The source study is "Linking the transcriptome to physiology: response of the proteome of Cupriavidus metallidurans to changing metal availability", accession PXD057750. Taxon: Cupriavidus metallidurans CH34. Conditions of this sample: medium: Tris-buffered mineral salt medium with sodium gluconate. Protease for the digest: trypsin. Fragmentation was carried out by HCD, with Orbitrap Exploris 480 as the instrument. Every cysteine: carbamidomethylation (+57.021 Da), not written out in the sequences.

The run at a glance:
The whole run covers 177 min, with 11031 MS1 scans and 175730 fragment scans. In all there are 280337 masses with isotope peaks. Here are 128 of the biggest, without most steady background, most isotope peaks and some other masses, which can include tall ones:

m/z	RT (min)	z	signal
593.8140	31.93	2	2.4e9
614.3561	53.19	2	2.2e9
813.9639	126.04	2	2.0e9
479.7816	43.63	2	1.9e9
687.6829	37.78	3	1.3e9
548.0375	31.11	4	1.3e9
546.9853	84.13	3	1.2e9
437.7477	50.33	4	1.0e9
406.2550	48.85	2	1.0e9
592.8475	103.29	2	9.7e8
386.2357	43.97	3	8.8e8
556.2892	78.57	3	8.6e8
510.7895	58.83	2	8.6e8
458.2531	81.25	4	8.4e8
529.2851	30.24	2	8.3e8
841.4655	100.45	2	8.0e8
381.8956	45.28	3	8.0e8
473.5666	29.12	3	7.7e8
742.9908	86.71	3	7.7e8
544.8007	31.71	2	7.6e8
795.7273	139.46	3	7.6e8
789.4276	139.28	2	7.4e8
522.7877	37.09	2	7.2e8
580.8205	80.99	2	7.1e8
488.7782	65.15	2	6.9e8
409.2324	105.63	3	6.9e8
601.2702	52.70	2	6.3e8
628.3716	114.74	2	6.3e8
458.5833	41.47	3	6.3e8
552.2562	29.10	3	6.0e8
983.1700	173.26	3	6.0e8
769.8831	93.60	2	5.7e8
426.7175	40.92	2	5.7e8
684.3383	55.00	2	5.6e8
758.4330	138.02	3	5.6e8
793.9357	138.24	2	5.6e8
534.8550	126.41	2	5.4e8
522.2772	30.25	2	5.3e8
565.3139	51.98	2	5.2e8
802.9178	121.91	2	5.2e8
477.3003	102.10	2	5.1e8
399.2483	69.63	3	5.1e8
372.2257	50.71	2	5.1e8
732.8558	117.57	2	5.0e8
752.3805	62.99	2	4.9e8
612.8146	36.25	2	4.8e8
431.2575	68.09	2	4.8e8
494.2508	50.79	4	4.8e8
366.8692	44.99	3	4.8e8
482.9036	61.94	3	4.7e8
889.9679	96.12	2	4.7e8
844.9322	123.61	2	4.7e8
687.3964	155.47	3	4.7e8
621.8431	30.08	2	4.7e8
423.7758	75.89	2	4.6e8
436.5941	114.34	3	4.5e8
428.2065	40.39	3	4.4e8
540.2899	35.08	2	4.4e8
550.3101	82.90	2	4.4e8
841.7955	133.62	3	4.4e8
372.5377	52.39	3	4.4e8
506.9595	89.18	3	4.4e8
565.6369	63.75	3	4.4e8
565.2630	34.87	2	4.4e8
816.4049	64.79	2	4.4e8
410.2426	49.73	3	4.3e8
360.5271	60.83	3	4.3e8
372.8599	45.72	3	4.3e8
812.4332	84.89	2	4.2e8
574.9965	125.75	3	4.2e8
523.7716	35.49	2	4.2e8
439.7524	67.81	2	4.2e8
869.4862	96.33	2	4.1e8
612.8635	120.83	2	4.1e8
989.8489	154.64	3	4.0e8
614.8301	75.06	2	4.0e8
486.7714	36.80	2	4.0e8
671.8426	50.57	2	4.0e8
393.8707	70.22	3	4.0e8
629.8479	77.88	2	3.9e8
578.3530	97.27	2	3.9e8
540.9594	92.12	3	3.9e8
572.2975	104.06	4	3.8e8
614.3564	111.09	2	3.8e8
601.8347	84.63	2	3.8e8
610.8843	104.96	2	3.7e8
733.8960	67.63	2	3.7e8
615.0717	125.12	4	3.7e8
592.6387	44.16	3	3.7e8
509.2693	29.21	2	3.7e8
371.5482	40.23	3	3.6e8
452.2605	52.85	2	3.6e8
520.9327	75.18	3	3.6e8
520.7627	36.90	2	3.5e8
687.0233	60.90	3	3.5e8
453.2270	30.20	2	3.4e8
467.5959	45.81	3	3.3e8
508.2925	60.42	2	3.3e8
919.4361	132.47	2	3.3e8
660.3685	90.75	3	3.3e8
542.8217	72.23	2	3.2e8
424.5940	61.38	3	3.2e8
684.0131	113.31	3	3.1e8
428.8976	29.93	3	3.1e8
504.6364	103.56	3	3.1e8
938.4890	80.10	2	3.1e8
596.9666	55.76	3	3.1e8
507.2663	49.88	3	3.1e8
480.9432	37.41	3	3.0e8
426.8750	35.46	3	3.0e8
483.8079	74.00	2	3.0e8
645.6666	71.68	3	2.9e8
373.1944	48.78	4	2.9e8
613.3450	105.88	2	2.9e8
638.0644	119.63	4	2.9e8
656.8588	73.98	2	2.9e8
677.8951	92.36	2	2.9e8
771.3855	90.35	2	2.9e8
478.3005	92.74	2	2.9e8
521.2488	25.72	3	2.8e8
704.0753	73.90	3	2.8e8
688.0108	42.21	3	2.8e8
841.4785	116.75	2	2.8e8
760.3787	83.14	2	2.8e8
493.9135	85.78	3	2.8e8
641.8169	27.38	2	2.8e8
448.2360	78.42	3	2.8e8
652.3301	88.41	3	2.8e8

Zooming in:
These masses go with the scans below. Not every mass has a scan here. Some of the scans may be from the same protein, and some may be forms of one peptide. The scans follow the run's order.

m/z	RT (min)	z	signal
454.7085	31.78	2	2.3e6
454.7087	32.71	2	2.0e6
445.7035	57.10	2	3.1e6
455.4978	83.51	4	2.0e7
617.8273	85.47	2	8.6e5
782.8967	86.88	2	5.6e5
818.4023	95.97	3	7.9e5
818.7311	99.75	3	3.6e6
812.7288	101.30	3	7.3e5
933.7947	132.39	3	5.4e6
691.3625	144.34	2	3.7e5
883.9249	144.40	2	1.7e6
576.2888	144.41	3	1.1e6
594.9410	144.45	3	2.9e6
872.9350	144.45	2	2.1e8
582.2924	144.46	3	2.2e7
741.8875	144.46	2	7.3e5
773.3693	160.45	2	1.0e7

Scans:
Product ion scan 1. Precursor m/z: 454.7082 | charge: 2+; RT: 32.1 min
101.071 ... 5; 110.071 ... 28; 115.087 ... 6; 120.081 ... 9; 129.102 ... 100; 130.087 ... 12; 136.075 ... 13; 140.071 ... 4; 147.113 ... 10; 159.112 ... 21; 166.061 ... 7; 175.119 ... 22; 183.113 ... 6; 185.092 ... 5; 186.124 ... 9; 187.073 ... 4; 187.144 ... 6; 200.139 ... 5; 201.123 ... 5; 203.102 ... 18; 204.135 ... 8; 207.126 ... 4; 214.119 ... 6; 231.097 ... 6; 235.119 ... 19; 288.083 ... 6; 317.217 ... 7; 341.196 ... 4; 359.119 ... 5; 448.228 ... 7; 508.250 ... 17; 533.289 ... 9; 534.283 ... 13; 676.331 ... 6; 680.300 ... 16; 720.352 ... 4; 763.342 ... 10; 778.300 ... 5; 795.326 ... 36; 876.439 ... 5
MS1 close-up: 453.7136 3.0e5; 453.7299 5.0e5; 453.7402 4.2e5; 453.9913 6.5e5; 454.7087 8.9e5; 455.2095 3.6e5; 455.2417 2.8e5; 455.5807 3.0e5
Sequences that fit:
- LN(+0.98)GDFADR (99%)
Protein: Alkyl hydroperoxide reductase C (ahpC, Q1LLZ7)
Peak assignments:
- 120.081: immonium F
- 175.119: y1+
- 201.123: a2+
- 288.083: internal N(+0.98)GD
- 508.250: y4+
- 680.300: y6+
- 778.300: y7-NH3+
- 795.326: y7+

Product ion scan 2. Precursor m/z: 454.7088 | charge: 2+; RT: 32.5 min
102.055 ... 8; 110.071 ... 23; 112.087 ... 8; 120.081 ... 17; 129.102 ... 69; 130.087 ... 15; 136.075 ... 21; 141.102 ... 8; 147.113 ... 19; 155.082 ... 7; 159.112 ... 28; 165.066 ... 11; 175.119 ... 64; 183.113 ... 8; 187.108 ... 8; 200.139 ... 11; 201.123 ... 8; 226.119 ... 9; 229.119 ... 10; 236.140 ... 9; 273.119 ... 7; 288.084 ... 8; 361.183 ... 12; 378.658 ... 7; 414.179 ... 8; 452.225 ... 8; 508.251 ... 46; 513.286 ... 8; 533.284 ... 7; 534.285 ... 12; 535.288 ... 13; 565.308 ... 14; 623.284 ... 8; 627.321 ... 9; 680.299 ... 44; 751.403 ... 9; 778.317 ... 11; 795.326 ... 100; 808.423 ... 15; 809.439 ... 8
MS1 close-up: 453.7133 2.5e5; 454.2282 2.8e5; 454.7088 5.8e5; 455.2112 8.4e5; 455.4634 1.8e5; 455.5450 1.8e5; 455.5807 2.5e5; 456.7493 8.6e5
Same precursor as scan 1 and at about the same time. Shared peaks include that scan's y1+, y4+, y6+ and y7+.
Sequences that fit:
- LN(+0.98)GDFADR (99%)
Protein: Alkyl hydroperoxide reductase C (ahpC, Q1LLZ7)
Peak assignments:
- 112.087: immonium R-NH3
- 120.081: immonium F
- 175.119: y1+
- 201.123: a2+
- 229.119: b2+
- 273.119: y2-NH3+
- 288.084: internal N(+0.98)GD
- 361.183: y3+
- 508.251: y4+
- 623.284: y5+
- 680.299: y6+
- 795.326: y7+

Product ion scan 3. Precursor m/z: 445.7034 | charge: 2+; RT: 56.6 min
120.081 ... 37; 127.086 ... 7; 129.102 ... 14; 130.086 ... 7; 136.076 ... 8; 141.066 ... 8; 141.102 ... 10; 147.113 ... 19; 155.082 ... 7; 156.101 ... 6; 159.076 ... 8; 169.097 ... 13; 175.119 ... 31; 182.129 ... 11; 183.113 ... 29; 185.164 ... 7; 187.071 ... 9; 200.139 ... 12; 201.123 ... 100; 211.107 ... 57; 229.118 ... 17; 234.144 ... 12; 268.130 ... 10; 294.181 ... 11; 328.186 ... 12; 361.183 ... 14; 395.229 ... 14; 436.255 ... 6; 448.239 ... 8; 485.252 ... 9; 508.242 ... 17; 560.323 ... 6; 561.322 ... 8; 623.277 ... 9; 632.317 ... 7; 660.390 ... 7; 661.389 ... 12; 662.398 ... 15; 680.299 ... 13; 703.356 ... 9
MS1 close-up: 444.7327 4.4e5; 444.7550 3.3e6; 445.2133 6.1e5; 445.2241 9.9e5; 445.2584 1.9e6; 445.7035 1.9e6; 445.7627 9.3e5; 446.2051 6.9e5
Compared with scan 2, the neutral mass is about 18.01 Da lighter. Recurring here: scan 2's y1+, y3+, y5+ and y6+. Shifted by that mass: scan 2's b2+ to 211.107.
Sequences that fit:
- LN(-17.03)GDFADR (75%)
- another sequence or form (25%)
Protein: Alkyl hydroperoxide reductase C (ahpC, Q1LLZ7), if the peptide is right
Peak assignments:
- 120.081: immonium F
- 175.119: y1+
- 183.113: a2+
- 211.107: b2+
- 268.130: b3+
- 361.183: y3+
- 623.277: y5+
- 680.299: y6+

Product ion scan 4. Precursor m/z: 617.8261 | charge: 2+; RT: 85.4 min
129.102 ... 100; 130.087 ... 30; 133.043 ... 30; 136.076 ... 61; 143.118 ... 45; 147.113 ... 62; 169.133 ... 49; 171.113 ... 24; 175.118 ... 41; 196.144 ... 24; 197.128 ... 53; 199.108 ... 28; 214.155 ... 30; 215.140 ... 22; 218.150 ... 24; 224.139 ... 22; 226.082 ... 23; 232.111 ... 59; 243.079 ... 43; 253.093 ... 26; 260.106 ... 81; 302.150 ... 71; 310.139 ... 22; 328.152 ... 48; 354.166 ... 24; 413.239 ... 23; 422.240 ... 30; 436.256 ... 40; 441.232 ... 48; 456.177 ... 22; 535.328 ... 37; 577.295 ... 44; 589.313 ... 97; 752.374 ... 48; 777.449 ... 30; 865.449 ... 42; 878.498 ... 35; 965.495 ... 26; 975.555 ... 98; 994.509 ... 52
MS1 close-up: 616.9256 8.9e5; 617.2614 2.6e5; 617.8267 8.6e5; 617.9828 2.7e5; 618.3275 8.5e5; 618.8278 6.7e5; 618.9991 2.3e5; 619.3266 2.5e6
Sequences that fit:
- VCPTEIVAFAK (99%)
Protein: Alkyl hydroperoxide reductase C (ahpC, Q1LLZ7)
Peak assignments:
- 129.102: y1-H2O+
- 130.087: y1-NH3+
- 133.043: immonium C(cam)
- 147.113: y1+
- 218.150: y2+
- 232.111: a2+
- 260.106: b2+
- 310.139: internal PTE-H2O
- 328.152: internal PTE
- 413.239: internal EIVA
- 436.256: y4+
- 441.232: internal PTEI
- 535.328: y5+
- 777.449: y7+
- 878.498: y8+
- 975.555: y9+

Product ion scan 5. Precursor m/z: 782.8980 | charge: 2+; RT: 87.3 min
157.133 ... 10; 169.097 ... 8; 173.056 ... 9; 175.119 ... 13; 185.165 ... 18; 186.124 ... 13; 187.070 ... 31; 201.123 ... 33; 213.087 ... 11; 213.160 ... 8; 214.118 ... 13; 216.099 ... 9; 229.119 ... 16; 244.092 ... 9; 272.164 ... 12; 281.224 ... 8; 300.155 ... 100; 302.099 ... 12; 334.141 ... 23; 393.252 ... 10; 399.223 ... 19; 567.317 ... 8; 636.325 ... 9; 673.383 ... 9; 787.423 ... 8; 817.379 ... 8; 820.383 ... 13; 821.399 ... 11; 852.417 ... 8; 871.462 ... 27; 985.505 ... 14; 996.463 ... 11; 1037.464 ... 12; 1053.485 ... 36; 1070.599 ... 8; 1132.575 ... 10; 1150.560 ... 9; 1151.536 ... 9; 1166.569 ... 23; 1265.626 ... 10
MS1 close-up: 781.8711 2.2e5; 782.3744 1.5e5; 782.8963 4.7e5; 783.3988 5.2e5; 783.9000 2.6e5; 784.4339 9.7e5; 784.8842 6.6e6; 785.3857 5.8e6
Sequences that fit:
- DAIVLGGSTDNEFVK (99%)
Protein: Alkyl hydroperoxide reductase C (ahpC, Q1LLZ7)
Peak assignments:
- 185.165: internal IV-CO
- 187.070: b2+
- 213.160: internal IV
- 216.099: internal NE-CO
- 244.092: internal NE
- 272.164: a3+
- 300.155: b3+
- 393.252: y3+
- 399.223: b4+
- 636.325: y5+
- 852.417: y7+
- 996.463: y9+
- 1053.485: y10+
- 1166.569: y11+
- 1265.626: y12+

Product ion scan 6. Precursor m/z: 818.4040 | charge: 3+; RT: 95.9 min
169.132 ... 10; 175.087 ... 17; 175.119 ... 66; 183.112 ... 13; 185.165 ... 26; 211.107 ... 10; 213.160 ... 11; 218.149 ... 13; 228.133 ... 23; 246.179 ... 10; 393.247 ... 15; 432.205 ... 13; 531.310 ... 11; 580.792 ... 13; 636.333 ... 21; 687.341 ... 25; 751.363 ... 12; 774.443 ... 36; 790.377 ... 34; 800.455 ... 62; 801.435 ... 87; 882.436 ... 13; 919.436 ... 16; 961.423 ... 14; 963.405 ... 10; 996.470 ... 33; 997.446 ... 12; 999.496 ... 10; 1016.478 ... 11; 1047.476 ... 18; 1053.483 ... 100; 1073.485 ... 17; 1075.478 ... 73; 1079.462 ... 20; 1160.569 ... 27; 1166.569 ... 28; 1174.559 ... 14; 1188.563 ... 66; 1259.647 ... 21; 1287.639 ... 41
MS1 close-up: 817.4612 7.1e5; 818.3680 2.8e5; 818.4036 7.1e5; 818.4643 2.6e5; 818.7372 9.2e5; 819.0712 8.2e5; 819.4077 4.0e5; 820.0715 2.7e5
Compared with scan 5, the neutral mass is about 888.41 Da heavier. The peaks in common include scan 5's y3+, y5+, y9+, y10+ and y11+. Moved by the same mass: scan 5's b2+ to 1075.478 (b10+ here), b3+ to 1188.563 (b11+ here), b4+ to 1287.639 (b12+ here).
Sequences that fit:
- LNGDFADRDAIVLGGSTDNEFVK (90%)
Protein: Alkyl hydroperoxide reductase C (ahpC, Q1LLZ7)
Peak assignments:
- 185.165: internal IV-CO
- 211.107: b2-NH3+
- 213.160: internal IV
- 228.133: b2+
- 246.179: y2+
- 393.247: y3+
- 636.333: y5+
- 751.363: y6+
- 996.470: y9+
- 1053.483: y10+
- 1075.478: b10+
- 1160.569: a11+
- 1166.569: y11+
- 1188.563: b11+
- 1287.639: b12+

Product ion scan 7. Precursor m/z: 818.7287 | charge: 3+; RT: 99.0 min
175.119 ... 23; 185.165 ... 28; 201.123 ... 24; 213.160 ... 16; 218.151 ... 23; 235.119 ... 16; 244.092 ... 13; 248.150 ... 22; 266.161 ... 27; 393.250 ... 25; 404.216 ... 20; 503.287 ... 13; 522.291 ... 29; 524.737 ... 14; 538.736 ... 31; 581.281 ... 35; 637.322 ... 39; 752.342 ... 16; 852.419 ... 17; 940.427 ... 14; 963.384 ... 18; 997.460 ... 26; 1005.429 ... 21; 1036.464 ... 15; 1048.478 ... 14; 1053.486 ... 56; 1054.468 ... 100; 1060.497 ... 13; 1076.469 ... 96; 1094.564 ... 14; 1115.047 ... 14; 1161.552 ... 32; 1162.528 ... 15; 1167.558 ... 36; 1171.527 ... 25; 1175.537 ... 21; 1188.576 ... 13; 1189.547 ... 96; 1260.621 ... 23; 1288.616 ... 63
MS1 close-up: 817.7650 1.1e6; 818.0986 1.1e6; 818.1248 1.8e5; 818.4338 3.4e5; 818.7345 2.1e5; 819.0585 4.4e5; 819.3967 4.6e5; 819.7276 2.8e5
Sequences that fit:
- LN(+0.98)GDFADRDAIVLGGSTDNEFVK (40%)
- another sequence or form (60%)
Protein: Alkyl hydroperoxide reductase C (ahpC, Q1LLZ7), if the peptide is right
Peak assignments:
- 185.165: internal IV-CO
- 201.123: a2+
- 213.160: internal IV
- 244.092: internal NE
- 393.250: y3+
- 522.291: y4+
- 538.736: b10++
- 852.419: y7+
- 1005.429: b9+
- 1036.464: y10-NH3+
- 1048.478: a10+
- 1053.486: y10+
- 1076.469: b10+
- 1161.552: a11+
- 1162.528: y22-NH3++
- 1171.527: b11-H2O+
- 1189.547: b11+
- 1260.621: a12+
- 1288.616: b12+

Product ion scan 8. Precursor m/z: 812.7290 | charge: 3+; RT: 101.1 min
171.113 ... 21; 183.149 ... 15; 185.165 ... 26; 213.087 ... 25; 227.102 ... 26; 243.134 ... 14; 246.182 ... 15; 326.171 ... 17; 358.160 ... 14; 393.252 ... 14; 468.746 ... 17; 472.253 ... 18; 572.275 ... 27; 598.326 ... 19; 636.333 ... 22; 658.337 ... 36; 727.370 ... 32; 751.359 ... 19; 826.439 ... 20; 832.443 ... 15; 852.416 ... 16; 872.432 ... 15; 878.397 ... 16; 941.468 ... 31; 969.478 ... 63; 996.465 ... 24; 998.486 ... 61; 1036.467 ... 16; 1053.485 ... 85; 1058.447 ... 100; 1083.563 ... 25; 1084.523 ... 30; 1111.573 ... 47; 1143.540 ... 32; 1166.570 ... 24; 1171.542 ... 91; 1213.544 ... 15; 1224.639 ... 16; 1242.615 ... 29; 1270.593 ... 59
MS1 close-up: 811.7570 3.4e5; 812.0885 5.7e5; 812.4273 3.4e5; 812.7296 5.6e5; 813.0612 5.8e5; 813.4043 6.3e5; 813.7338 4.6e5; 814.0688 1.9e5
Sequences that fit:
- LN(-17.03)GDFADRDAIVLGGSTDNEFVK (35%)
- another sequence or form (65%)
Protein: Alkyl hydroperoxide reductase C (ahpC, Q1LLZ7), if the peptide is right
Peak assignments:
- 171.113: internal LG
- 246.182: y2+
- 393.252: y3+
- 636.333: y5+
- 751.359: y6+
- 852.416: y7+
- 996.465: y9+
- 1036.467: y10-NH3+
- 1053.485: y10+
- 1058.447: b10+
- 1143.540: a11+
- 1166.570: y11+
- 1171.542: b11+
- 1242.615: a12+
- 1270.593: b12+

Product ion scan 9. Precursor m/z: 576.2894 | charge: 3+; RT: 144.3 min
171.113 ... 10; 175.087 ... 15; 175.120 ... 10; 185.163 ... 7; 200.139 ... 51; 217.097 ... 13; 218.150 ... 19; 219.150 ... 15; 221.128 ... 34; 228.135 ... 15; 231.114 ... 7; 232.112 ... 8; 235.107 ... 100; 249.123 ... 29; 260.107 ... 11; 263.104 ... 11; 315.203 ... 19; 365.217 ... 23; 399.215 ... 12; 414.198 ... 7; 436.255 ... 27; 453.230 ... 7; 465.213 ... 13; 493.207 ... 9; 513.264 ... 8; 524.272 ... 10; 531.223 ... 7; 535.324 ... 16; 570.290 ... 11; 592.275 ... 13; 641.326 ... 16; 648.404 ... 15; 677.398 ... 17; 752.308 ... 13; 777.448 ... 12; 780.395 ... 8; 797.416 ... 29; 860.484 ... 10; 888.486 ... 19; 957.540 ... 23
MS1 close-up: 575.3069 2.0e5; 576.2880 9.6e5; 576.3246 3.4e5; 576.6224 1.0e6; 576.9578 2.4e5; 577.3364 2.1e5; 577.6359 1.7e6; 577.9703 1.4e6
Sequences that fit:
- DFT(-18.01)FVCPTEIVAFAK (50%)
- DFTFVCPT(-18.01)EIVAFAK (35%)
- another sequence or form (15%)
Too few site-determining ions to place the modification firmly.
Protein: Alkyl hydroperoxide reductase C (ahpC, Q1LLZ7)
Peak assignments (first sequence):
- 171.113: internal VA
- 200.139: y2-H2O+
- 218.150: y2+
- 231.114: internal FT(-18.01)
- 232.112: internal VC-CO
- 235.107: a2+
- 260.107: internal VC
- 263.104: b2+
- 365.217: y3+
- 436.255: y4+
- 465.213: a4+
- 493.207: b4+
- 535.324: y5+
- 570.290: parent-H2O+++
- 592.275: b5+
- 648.404: y6+
- 752.308: b6+
- 777.448: y7+
- 797.416: y14-H2O++
- 860.484: y8-H2O+
- 957.540: y9-H2O+

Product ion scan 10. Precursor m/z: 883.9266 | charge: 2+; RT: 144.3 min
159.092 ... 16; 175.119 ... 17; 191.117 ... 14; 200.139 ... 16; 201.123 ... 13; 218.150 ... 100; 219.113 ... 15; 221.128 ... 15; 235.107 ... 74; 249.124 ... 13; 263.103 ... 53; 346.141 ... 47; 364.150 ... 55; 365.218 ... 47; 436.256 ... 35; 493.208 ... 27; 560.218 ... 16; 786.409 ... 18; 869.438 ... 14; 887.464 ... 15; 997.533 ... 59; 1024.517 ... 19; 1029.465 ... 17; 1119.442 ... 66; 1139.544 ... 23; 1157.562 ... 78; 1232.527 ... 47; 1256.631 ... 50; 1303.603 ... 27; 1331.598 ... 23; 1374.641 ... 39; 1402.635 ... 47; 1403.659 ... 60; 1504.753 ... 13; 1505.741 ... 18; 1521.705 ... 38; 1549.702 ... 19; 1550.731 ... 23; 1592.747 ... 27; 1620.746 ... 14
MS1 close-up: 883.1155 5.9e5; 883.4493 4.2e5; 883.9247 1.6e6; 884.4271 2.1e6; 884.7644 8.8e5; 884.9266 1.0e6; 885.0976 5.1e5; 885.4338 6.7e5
Sequences that fit:
- DFTFVCPTEIVAFAK with a sodium ion in place of a proton (+21.982 Da); the site is not settled (90%)
Protein: Alkyl hydroperoxide reductase C (ahpC, Q1LLZ7)
Peak assignments:
- 191.117: internal AF-CO
- 200.139: y2-H2O+
- 201.123: y2-NH3+
- 218.150: y2+
- 219.113: internal AF
- 221.128: internal FT-CO
- 235.107: a2+
- 249.124: internal FT
- 263.103: b2+
- 346.141: b3-H2O+
- 364.150: b3+
- 365.218: y3+
- 436.256: y4+
- 493.208: b4-H2O+
- 997.533: y9+
- 1119.442: b9+
- 1139.544: y10-H2O+
- 1157.562: y10+
- 1232.527: b10+
- 1256.631: y11+
- 1303.603: a11+
- 1331.598: b11+
- 1374.641: a12+
- 1402.635: b12+
- 1504.753: y13+
- 1521.705: a13+
- 1549.702: b13+
- 1592.747: a14+
- 1620.746: b14+

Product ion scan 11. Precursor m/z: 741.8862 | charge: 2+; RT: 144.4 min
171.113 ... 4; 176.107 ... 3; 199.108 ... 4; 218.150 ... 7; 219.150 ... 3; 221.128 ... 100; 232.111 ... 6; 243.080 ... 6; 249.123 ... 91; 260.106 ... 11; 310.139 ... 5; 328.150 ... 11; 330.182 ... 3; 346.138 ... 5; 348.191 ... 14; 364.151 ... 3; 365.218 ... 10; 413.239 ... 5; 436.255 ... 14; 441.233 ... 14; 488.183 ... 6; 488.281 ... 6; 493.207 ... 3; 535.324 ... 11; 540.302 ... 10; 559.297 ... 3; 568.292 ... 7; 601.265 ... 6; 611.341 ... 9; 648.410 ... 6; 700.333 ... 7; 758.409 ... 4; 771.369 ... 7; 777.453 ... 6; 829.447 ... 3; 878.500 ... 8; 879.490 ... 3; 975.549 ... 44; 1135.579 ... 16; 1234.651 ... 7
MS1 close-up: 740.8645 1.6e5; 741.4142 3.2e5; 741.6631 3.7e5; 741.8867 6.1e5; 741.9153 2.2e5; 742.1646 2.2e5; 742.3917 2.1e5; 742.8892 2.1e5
Against scan 4, the neutral mass is about 248.12 Da heavier. Recurring here: that scan's y2+, y4+, y5+, y7+, y8+ and y9+.
Sequences that fit:
- TFVCPTEIVAFAK (99%)
Protein: Alkyl hydroperoxide reductase C (ahpC, Q1LLZ7)
Peak assignments:
- 171.113: internal VA
- 199.108: internal PT
- 218.150: y2+
- 221.128: a2+
- 232.111: internal VC-CO
- 249.123: b2+
- 260.106: internal VC
- 310.139: internal PTE-H2O
- 328.150: internal PTE
- 330.182: b3-H2O+
- 348.191: b3+
- 365.218: y3+
- 413.239: internal EIVA
- 436.255: y4+
- 441.233: internal PTEI
- 488.183: internal CPTE
- 488.281: y9++
- 535.324: y5+
- 540.302: internal PTEIV
- 568.292: y10++
- 611.341: internal PTEIVA
- 648.410: y6+
- 777.453: y7+
- 878.500: y8+
- 975.549: y9+
- 1135.579: y10+
- 1234.651: y11+

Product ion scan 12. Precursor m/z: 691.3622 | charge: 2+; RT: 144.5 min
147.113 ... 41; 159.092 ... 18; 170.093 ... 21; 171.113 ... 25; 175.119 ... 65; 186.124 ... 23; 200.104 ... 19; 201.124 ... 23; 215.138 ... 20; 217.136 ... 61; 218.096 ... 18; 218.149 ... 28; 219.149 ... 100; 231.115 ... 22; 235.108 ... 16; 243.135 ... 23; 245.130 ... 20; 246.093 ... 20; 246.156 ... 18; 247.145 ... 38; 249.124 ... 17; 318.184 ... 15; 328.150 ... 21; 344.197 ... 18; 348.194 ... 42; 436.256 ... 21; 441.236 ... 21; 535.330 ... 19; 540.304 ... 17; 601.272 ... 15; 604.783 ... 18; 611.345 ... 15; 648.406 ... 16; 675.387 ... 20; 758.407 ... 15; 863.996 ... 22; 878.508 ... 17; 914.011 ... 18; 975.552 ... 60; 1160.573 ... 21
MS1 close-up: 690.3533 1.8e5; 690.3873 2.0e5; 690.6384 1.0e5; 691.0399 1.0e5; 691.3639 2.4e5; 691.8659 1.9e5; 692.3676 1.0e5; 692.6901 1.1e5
Relative to scan 11, the neutral mass is about 101.05 Da lighter. The peaks in common include that scan's y2+, y4+, y5+, y6+, y8+ and y9+. Shifted by that mass: scan 11's b3+ to 247.145 (b2+ here).
Sequences that fit:
- FVCPTEIVAFAK (99%)
Protein: Alkyl hydroperoxide reductase C (ahpC, Q1LLZ7)
Peak assignments:
- 147.113: y1+
- 201.124: y2-NH3+
- 218.149: y2+
- 219.149: a2+
- 247.145: b2+
- 318.184: internal VAF
- 328.150: internal PTE
- 348.194: y3-NH3+
- 436.256: y4+
- 441.236: internal PTEI
- 535.330: y5+
- 540.304: internal PTEIV
- 611.345: internal PTEIVA
- 648.406: y6+
- 878.508: y8+
- 975.552: y9+

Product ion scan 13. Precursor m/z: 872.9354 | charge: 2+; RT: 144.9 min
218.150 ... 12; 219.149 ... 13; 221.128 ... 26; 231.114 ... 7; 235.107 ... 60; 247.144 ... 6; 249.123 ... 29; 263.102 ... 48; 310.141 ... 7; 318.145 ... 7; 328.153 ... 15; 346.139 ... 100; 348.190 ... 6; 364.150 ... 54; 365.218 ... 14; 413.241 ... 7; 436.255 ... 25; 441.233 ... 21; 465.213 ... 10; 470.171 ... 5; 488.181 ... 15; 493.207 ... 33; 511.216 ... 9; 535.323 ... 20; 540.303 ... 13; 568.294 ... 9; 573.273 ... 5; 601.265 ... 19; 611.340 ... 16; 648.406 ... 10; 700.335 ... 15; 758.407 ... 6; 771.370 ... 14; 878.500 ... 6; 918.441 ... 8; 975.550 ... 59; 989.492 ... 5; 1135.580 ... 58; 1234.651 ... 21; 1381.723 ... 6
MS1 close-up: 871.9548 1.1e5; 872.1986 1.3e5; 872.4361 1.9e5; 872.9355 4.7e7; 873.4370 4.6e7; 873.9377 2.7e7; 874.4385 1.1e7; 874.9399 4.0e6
Compared with scan 10, the neutral mass is about 21.98 Da lighter. Shared peaks include that scan's b2+, b3+, y2+, y3+ and y4+. Moved by the same mass: scan 10's y9+ to 975.550, y10+ to 1135.580, y11+ to 1234.651.
Sequences that fit:
- DFTFVCPTEIVAFAK (99%)
Protein: Alkyl hydroperoxide reductase C (ahpC, Q1LLZ7)
Peak assignments:
- 218.150: y2+
- 219.149: internal FV-CO
- 221.128: internal FT-CO
- 231.114: internal FT-H2O
- 235.107: a2+
- 247.144: internal FV
- 249.123: internal FT
- 263.102: b2+
- 310.141: internal PTE-H2O
- 328.153: internal PTE
- 346.139: b3-H2O+
- 348.190: y3-NH3+
- 364.150: b3+
- 365.218: y3+
- 413.241: internal EIVA
- 436.255: y4+
- 441.233: internal PTEI
- 488.181: internal CPTE
- 493.207: b4-H2O+
- 511.216: b4+
- 535.323: y5+
- 540.303: internal PTEIV
- 568.294: y10++
- 611.340: internal PTEIVA
- 648.406: y6+
- 878.500: y8+
- 975.550: y9+
- 1135.580: y10+
- 1234.651: y11+
- 1381.723: y12+

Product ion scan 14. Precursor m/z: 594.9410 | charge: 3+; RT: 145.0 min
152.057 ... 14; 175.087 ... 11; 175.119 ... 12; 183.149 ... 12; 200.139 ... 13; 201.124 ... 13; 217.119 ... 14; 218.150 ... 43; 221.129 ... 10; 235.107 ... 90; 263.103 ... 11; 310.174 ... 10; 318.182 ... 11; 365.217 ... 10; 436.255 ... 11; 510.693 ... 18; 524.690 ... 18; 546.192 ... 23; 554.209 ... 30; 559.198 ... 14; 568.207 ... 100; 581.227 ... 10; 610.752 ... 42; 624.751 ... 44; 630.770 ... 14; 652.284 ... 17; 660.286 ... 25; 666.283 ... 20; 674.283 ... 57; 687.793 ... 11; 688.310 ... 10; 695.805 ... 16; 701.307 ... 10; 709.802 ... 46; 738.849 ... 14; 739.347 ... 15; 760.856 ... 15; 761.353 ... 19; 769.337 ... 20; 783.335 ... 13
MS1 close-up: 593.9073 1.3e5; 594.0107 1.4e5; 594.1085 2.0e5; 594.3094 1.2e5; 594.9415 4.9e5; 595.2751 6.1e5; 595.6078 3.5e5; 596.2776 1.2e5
Sequences that fit:
- DFTFVCPTEIVAFAK with a calcium ion in place of two protons (+37.947 Da); the site is not settled (40%)
- another sequence or form (60%)
Protein: Alkyl hydroperoxide reductase C (ahpC, Q1LLZ7), if the peptide is right
Peak assignments:
- 200.139: y2-H2O+
- 201.124: y2-NH3+
- 218.150: y2+
- 235.107: a2+
- 263.103: b2+
- 318.182: internal VAF
- 365.217: y3+
- 436.255: y4+
- 760.856: y13++
- 761.353: y13++ iso1

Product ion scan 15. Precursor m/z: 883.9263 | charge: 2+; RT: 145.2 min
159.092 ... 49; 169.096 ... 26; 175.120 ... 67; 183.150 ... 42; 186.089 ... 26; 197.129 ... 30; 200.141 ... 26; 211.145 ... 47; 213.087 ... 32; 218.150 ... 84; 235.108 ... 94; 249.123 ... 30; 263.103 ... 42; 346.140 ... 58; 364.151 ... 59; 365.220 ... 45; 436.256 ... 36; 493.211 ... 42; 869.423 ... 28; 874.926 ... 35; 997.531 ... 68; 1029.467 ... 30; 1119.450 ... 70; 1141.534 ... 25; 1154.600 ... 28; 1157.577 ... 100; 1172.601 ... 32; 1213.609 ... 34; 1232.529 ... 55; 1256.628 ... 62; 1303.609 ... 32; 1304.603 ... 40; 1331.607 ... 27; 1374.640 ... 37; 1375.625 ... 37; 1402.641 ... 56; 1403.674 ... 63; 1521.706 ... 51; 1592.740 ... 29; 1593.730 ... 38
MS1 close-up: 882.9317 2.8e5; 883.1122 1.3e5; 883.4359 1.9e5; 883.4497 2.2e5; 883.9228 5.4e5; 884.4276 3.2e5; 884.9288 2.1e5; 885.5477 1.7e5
Same precursor as scan 10. Shared peaks include scan 10's b11+, b12+, y2+, y3+, y4+, y9+, y10+ and y11+.
Sequences that fit:
- DFTFVCPTEIVAFAK with a sodium ion in place of a proton (+21.982 Da) (unlocalised) (90%)
Protein: Alkyl hydroperoxide reductase C (ahpC, Q1LLZ7)
Peak assignments:
- 200.141: y2-H2O+
- 218.150: y2+
- 235.108: a2+
- 249.123: internal FT
- 263.103: b2+
- 346.140: b3-H2O+
- 364.151: b3+
- 365.220: y3+
- 436.256: y4+
- 493.211: b4-H2O+
- 874.926: parent-H2O++
- 997.531: y9+
- 1119.450: b9+
- 1157.577: y10+
- 1232.529: b10+
- 1256.628: y11+
- 1303.609: a11+
- 1304.603: a11+ iso1
- 1331.607: b11+
- 1374.640: a12+
- 1402.641: b12+
- 1403.674: y12+

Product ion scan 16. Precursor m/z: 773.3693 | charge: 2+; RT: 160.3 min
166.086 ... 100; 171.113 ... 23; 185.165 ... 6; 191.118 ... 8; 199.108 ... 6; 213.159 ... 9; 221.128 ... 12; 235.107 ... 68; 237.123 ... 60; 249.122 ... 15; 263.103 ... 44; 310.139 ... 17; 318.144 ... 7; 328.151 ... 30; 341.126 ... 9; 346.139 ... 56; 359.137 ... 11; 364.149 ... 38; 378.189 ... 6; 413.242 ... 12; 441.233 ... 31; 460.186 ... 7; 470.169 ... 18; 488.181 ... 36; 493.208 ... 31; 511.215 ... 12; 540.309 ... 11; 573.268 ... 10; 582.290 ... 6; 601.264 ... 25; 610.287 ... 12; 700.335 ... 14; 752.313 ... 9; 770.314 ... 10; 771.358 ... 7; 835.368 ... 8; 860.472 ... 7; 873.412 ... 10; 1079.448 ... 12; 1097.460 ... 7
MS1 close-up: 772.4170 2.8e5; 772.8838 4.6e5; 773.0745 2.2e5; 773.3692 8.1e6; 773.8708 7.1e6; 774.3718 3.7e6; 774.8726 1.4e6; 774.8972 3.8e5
Compared with scan 13, this peptide measures about 199.13 Da lighter. The peaks in common include scan 13's b2+, b3+ and b4+. Shifted by that mass: that scan's y3+ to 166.086 (y1+ here), y4+ to 237.123 (y2+ here).
Sequences that fit:
- DFTFVCPTEIVAF (99%)
Protein: Alkyl hydroperoxide reductase C (ahpC, Q1LLZ7)
Peak assignments:
- 166.086: y1+
- 171.113: internal VA
- 185.165: internal IV-CO
- 199.108: internal PT
- 213.159: internal IV
- 221.128: internal FT-CO
- 235.107: a2+
- 237.123: y2+
- 249.122: internal FT
- 263.103: b2+
- 310.139: internal PTE-H2O
- 328.151: internal PTE
- 341.126: internal CPT-H2O
- 346.139: b3-H2O+
- 359.137: internal CPT
- 364.149: b3+
- 413.242: internal EIVA
- 441.233: internal PTEI
- 488.181: internal CPTE
- 493.208: b4-H2O+
- 511.215: b4+
- 582.290: a5+
- 610.287: b5+
- 752.313: b6-H2O+
- 770.314: b6+
- 1079.448: b9-H2O+
- 1097.460: b9+

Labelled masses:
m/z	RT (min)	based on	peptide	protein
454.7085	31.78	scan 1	LN(+0.98)GDFADR	ahpC
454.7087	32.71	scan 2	LN(+0.98)GDFADR	ahpC
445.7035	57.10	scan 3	LN(-17.03)GDFADR (uncertain)	ahpC, if the peptide is right
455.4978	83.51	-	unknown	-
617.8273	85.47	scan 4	VCPTEIVAFAK	ahpC
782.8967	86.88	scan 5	DAIVLGGSTDNEFVK	ahpC
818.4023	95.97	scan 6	LNGDFADRDAIVLGGSTDNEFVK	ahpC
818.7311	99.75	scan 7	LN(+0.98)GDFADRDAIVLGGSTDNEFVK (only a guess)	ahpC, if the peptide is right
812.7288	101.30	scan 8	LN(-17.03)GDFADRDAIVLGGSTDNEFVK (only a guess)	ahpC, if the peptide is right
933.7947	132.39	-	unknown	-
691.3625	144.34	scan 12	FVCPTEIVAFAK	ahpC
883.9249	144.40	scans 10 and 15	DFTFVCPTEIVAFAK and a sodium ion in place of a proton (+21.982 Da), position not fixed by the fragments	ahpC
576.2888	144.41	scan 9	DFT(-18.01)FVCPTEIVAFAK (site uncertain)	ahpC
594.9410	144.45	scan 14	DFTFVCPTEIVAFAK + a calcium ion in place of two protons (+37.947 Da) (site open) (only a guess)	ahpC, if the peptide is right
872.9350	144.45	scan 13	DFTFVCPTEIVAFAK	ahpC
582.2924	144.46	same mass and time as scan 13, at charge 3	DFTFVCPTEIVAFAK	ahpC
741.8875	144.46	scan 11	TFVCPTEIVAFAK	ahpC
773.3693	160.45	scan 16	DFTFVCPTEIVAF	ahpC

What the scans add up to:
- Scans 1, 2, 4, 5, 6, 9, 10, 11, 12, 13, 15 and 16: 8 peptides of Alkyl hydroperoxide reductase C (ahpC, Q1LLZ7). These scans cover residues 52-89 of its 182 residues. Scans 3, 7, 8 and 14 may belong here too.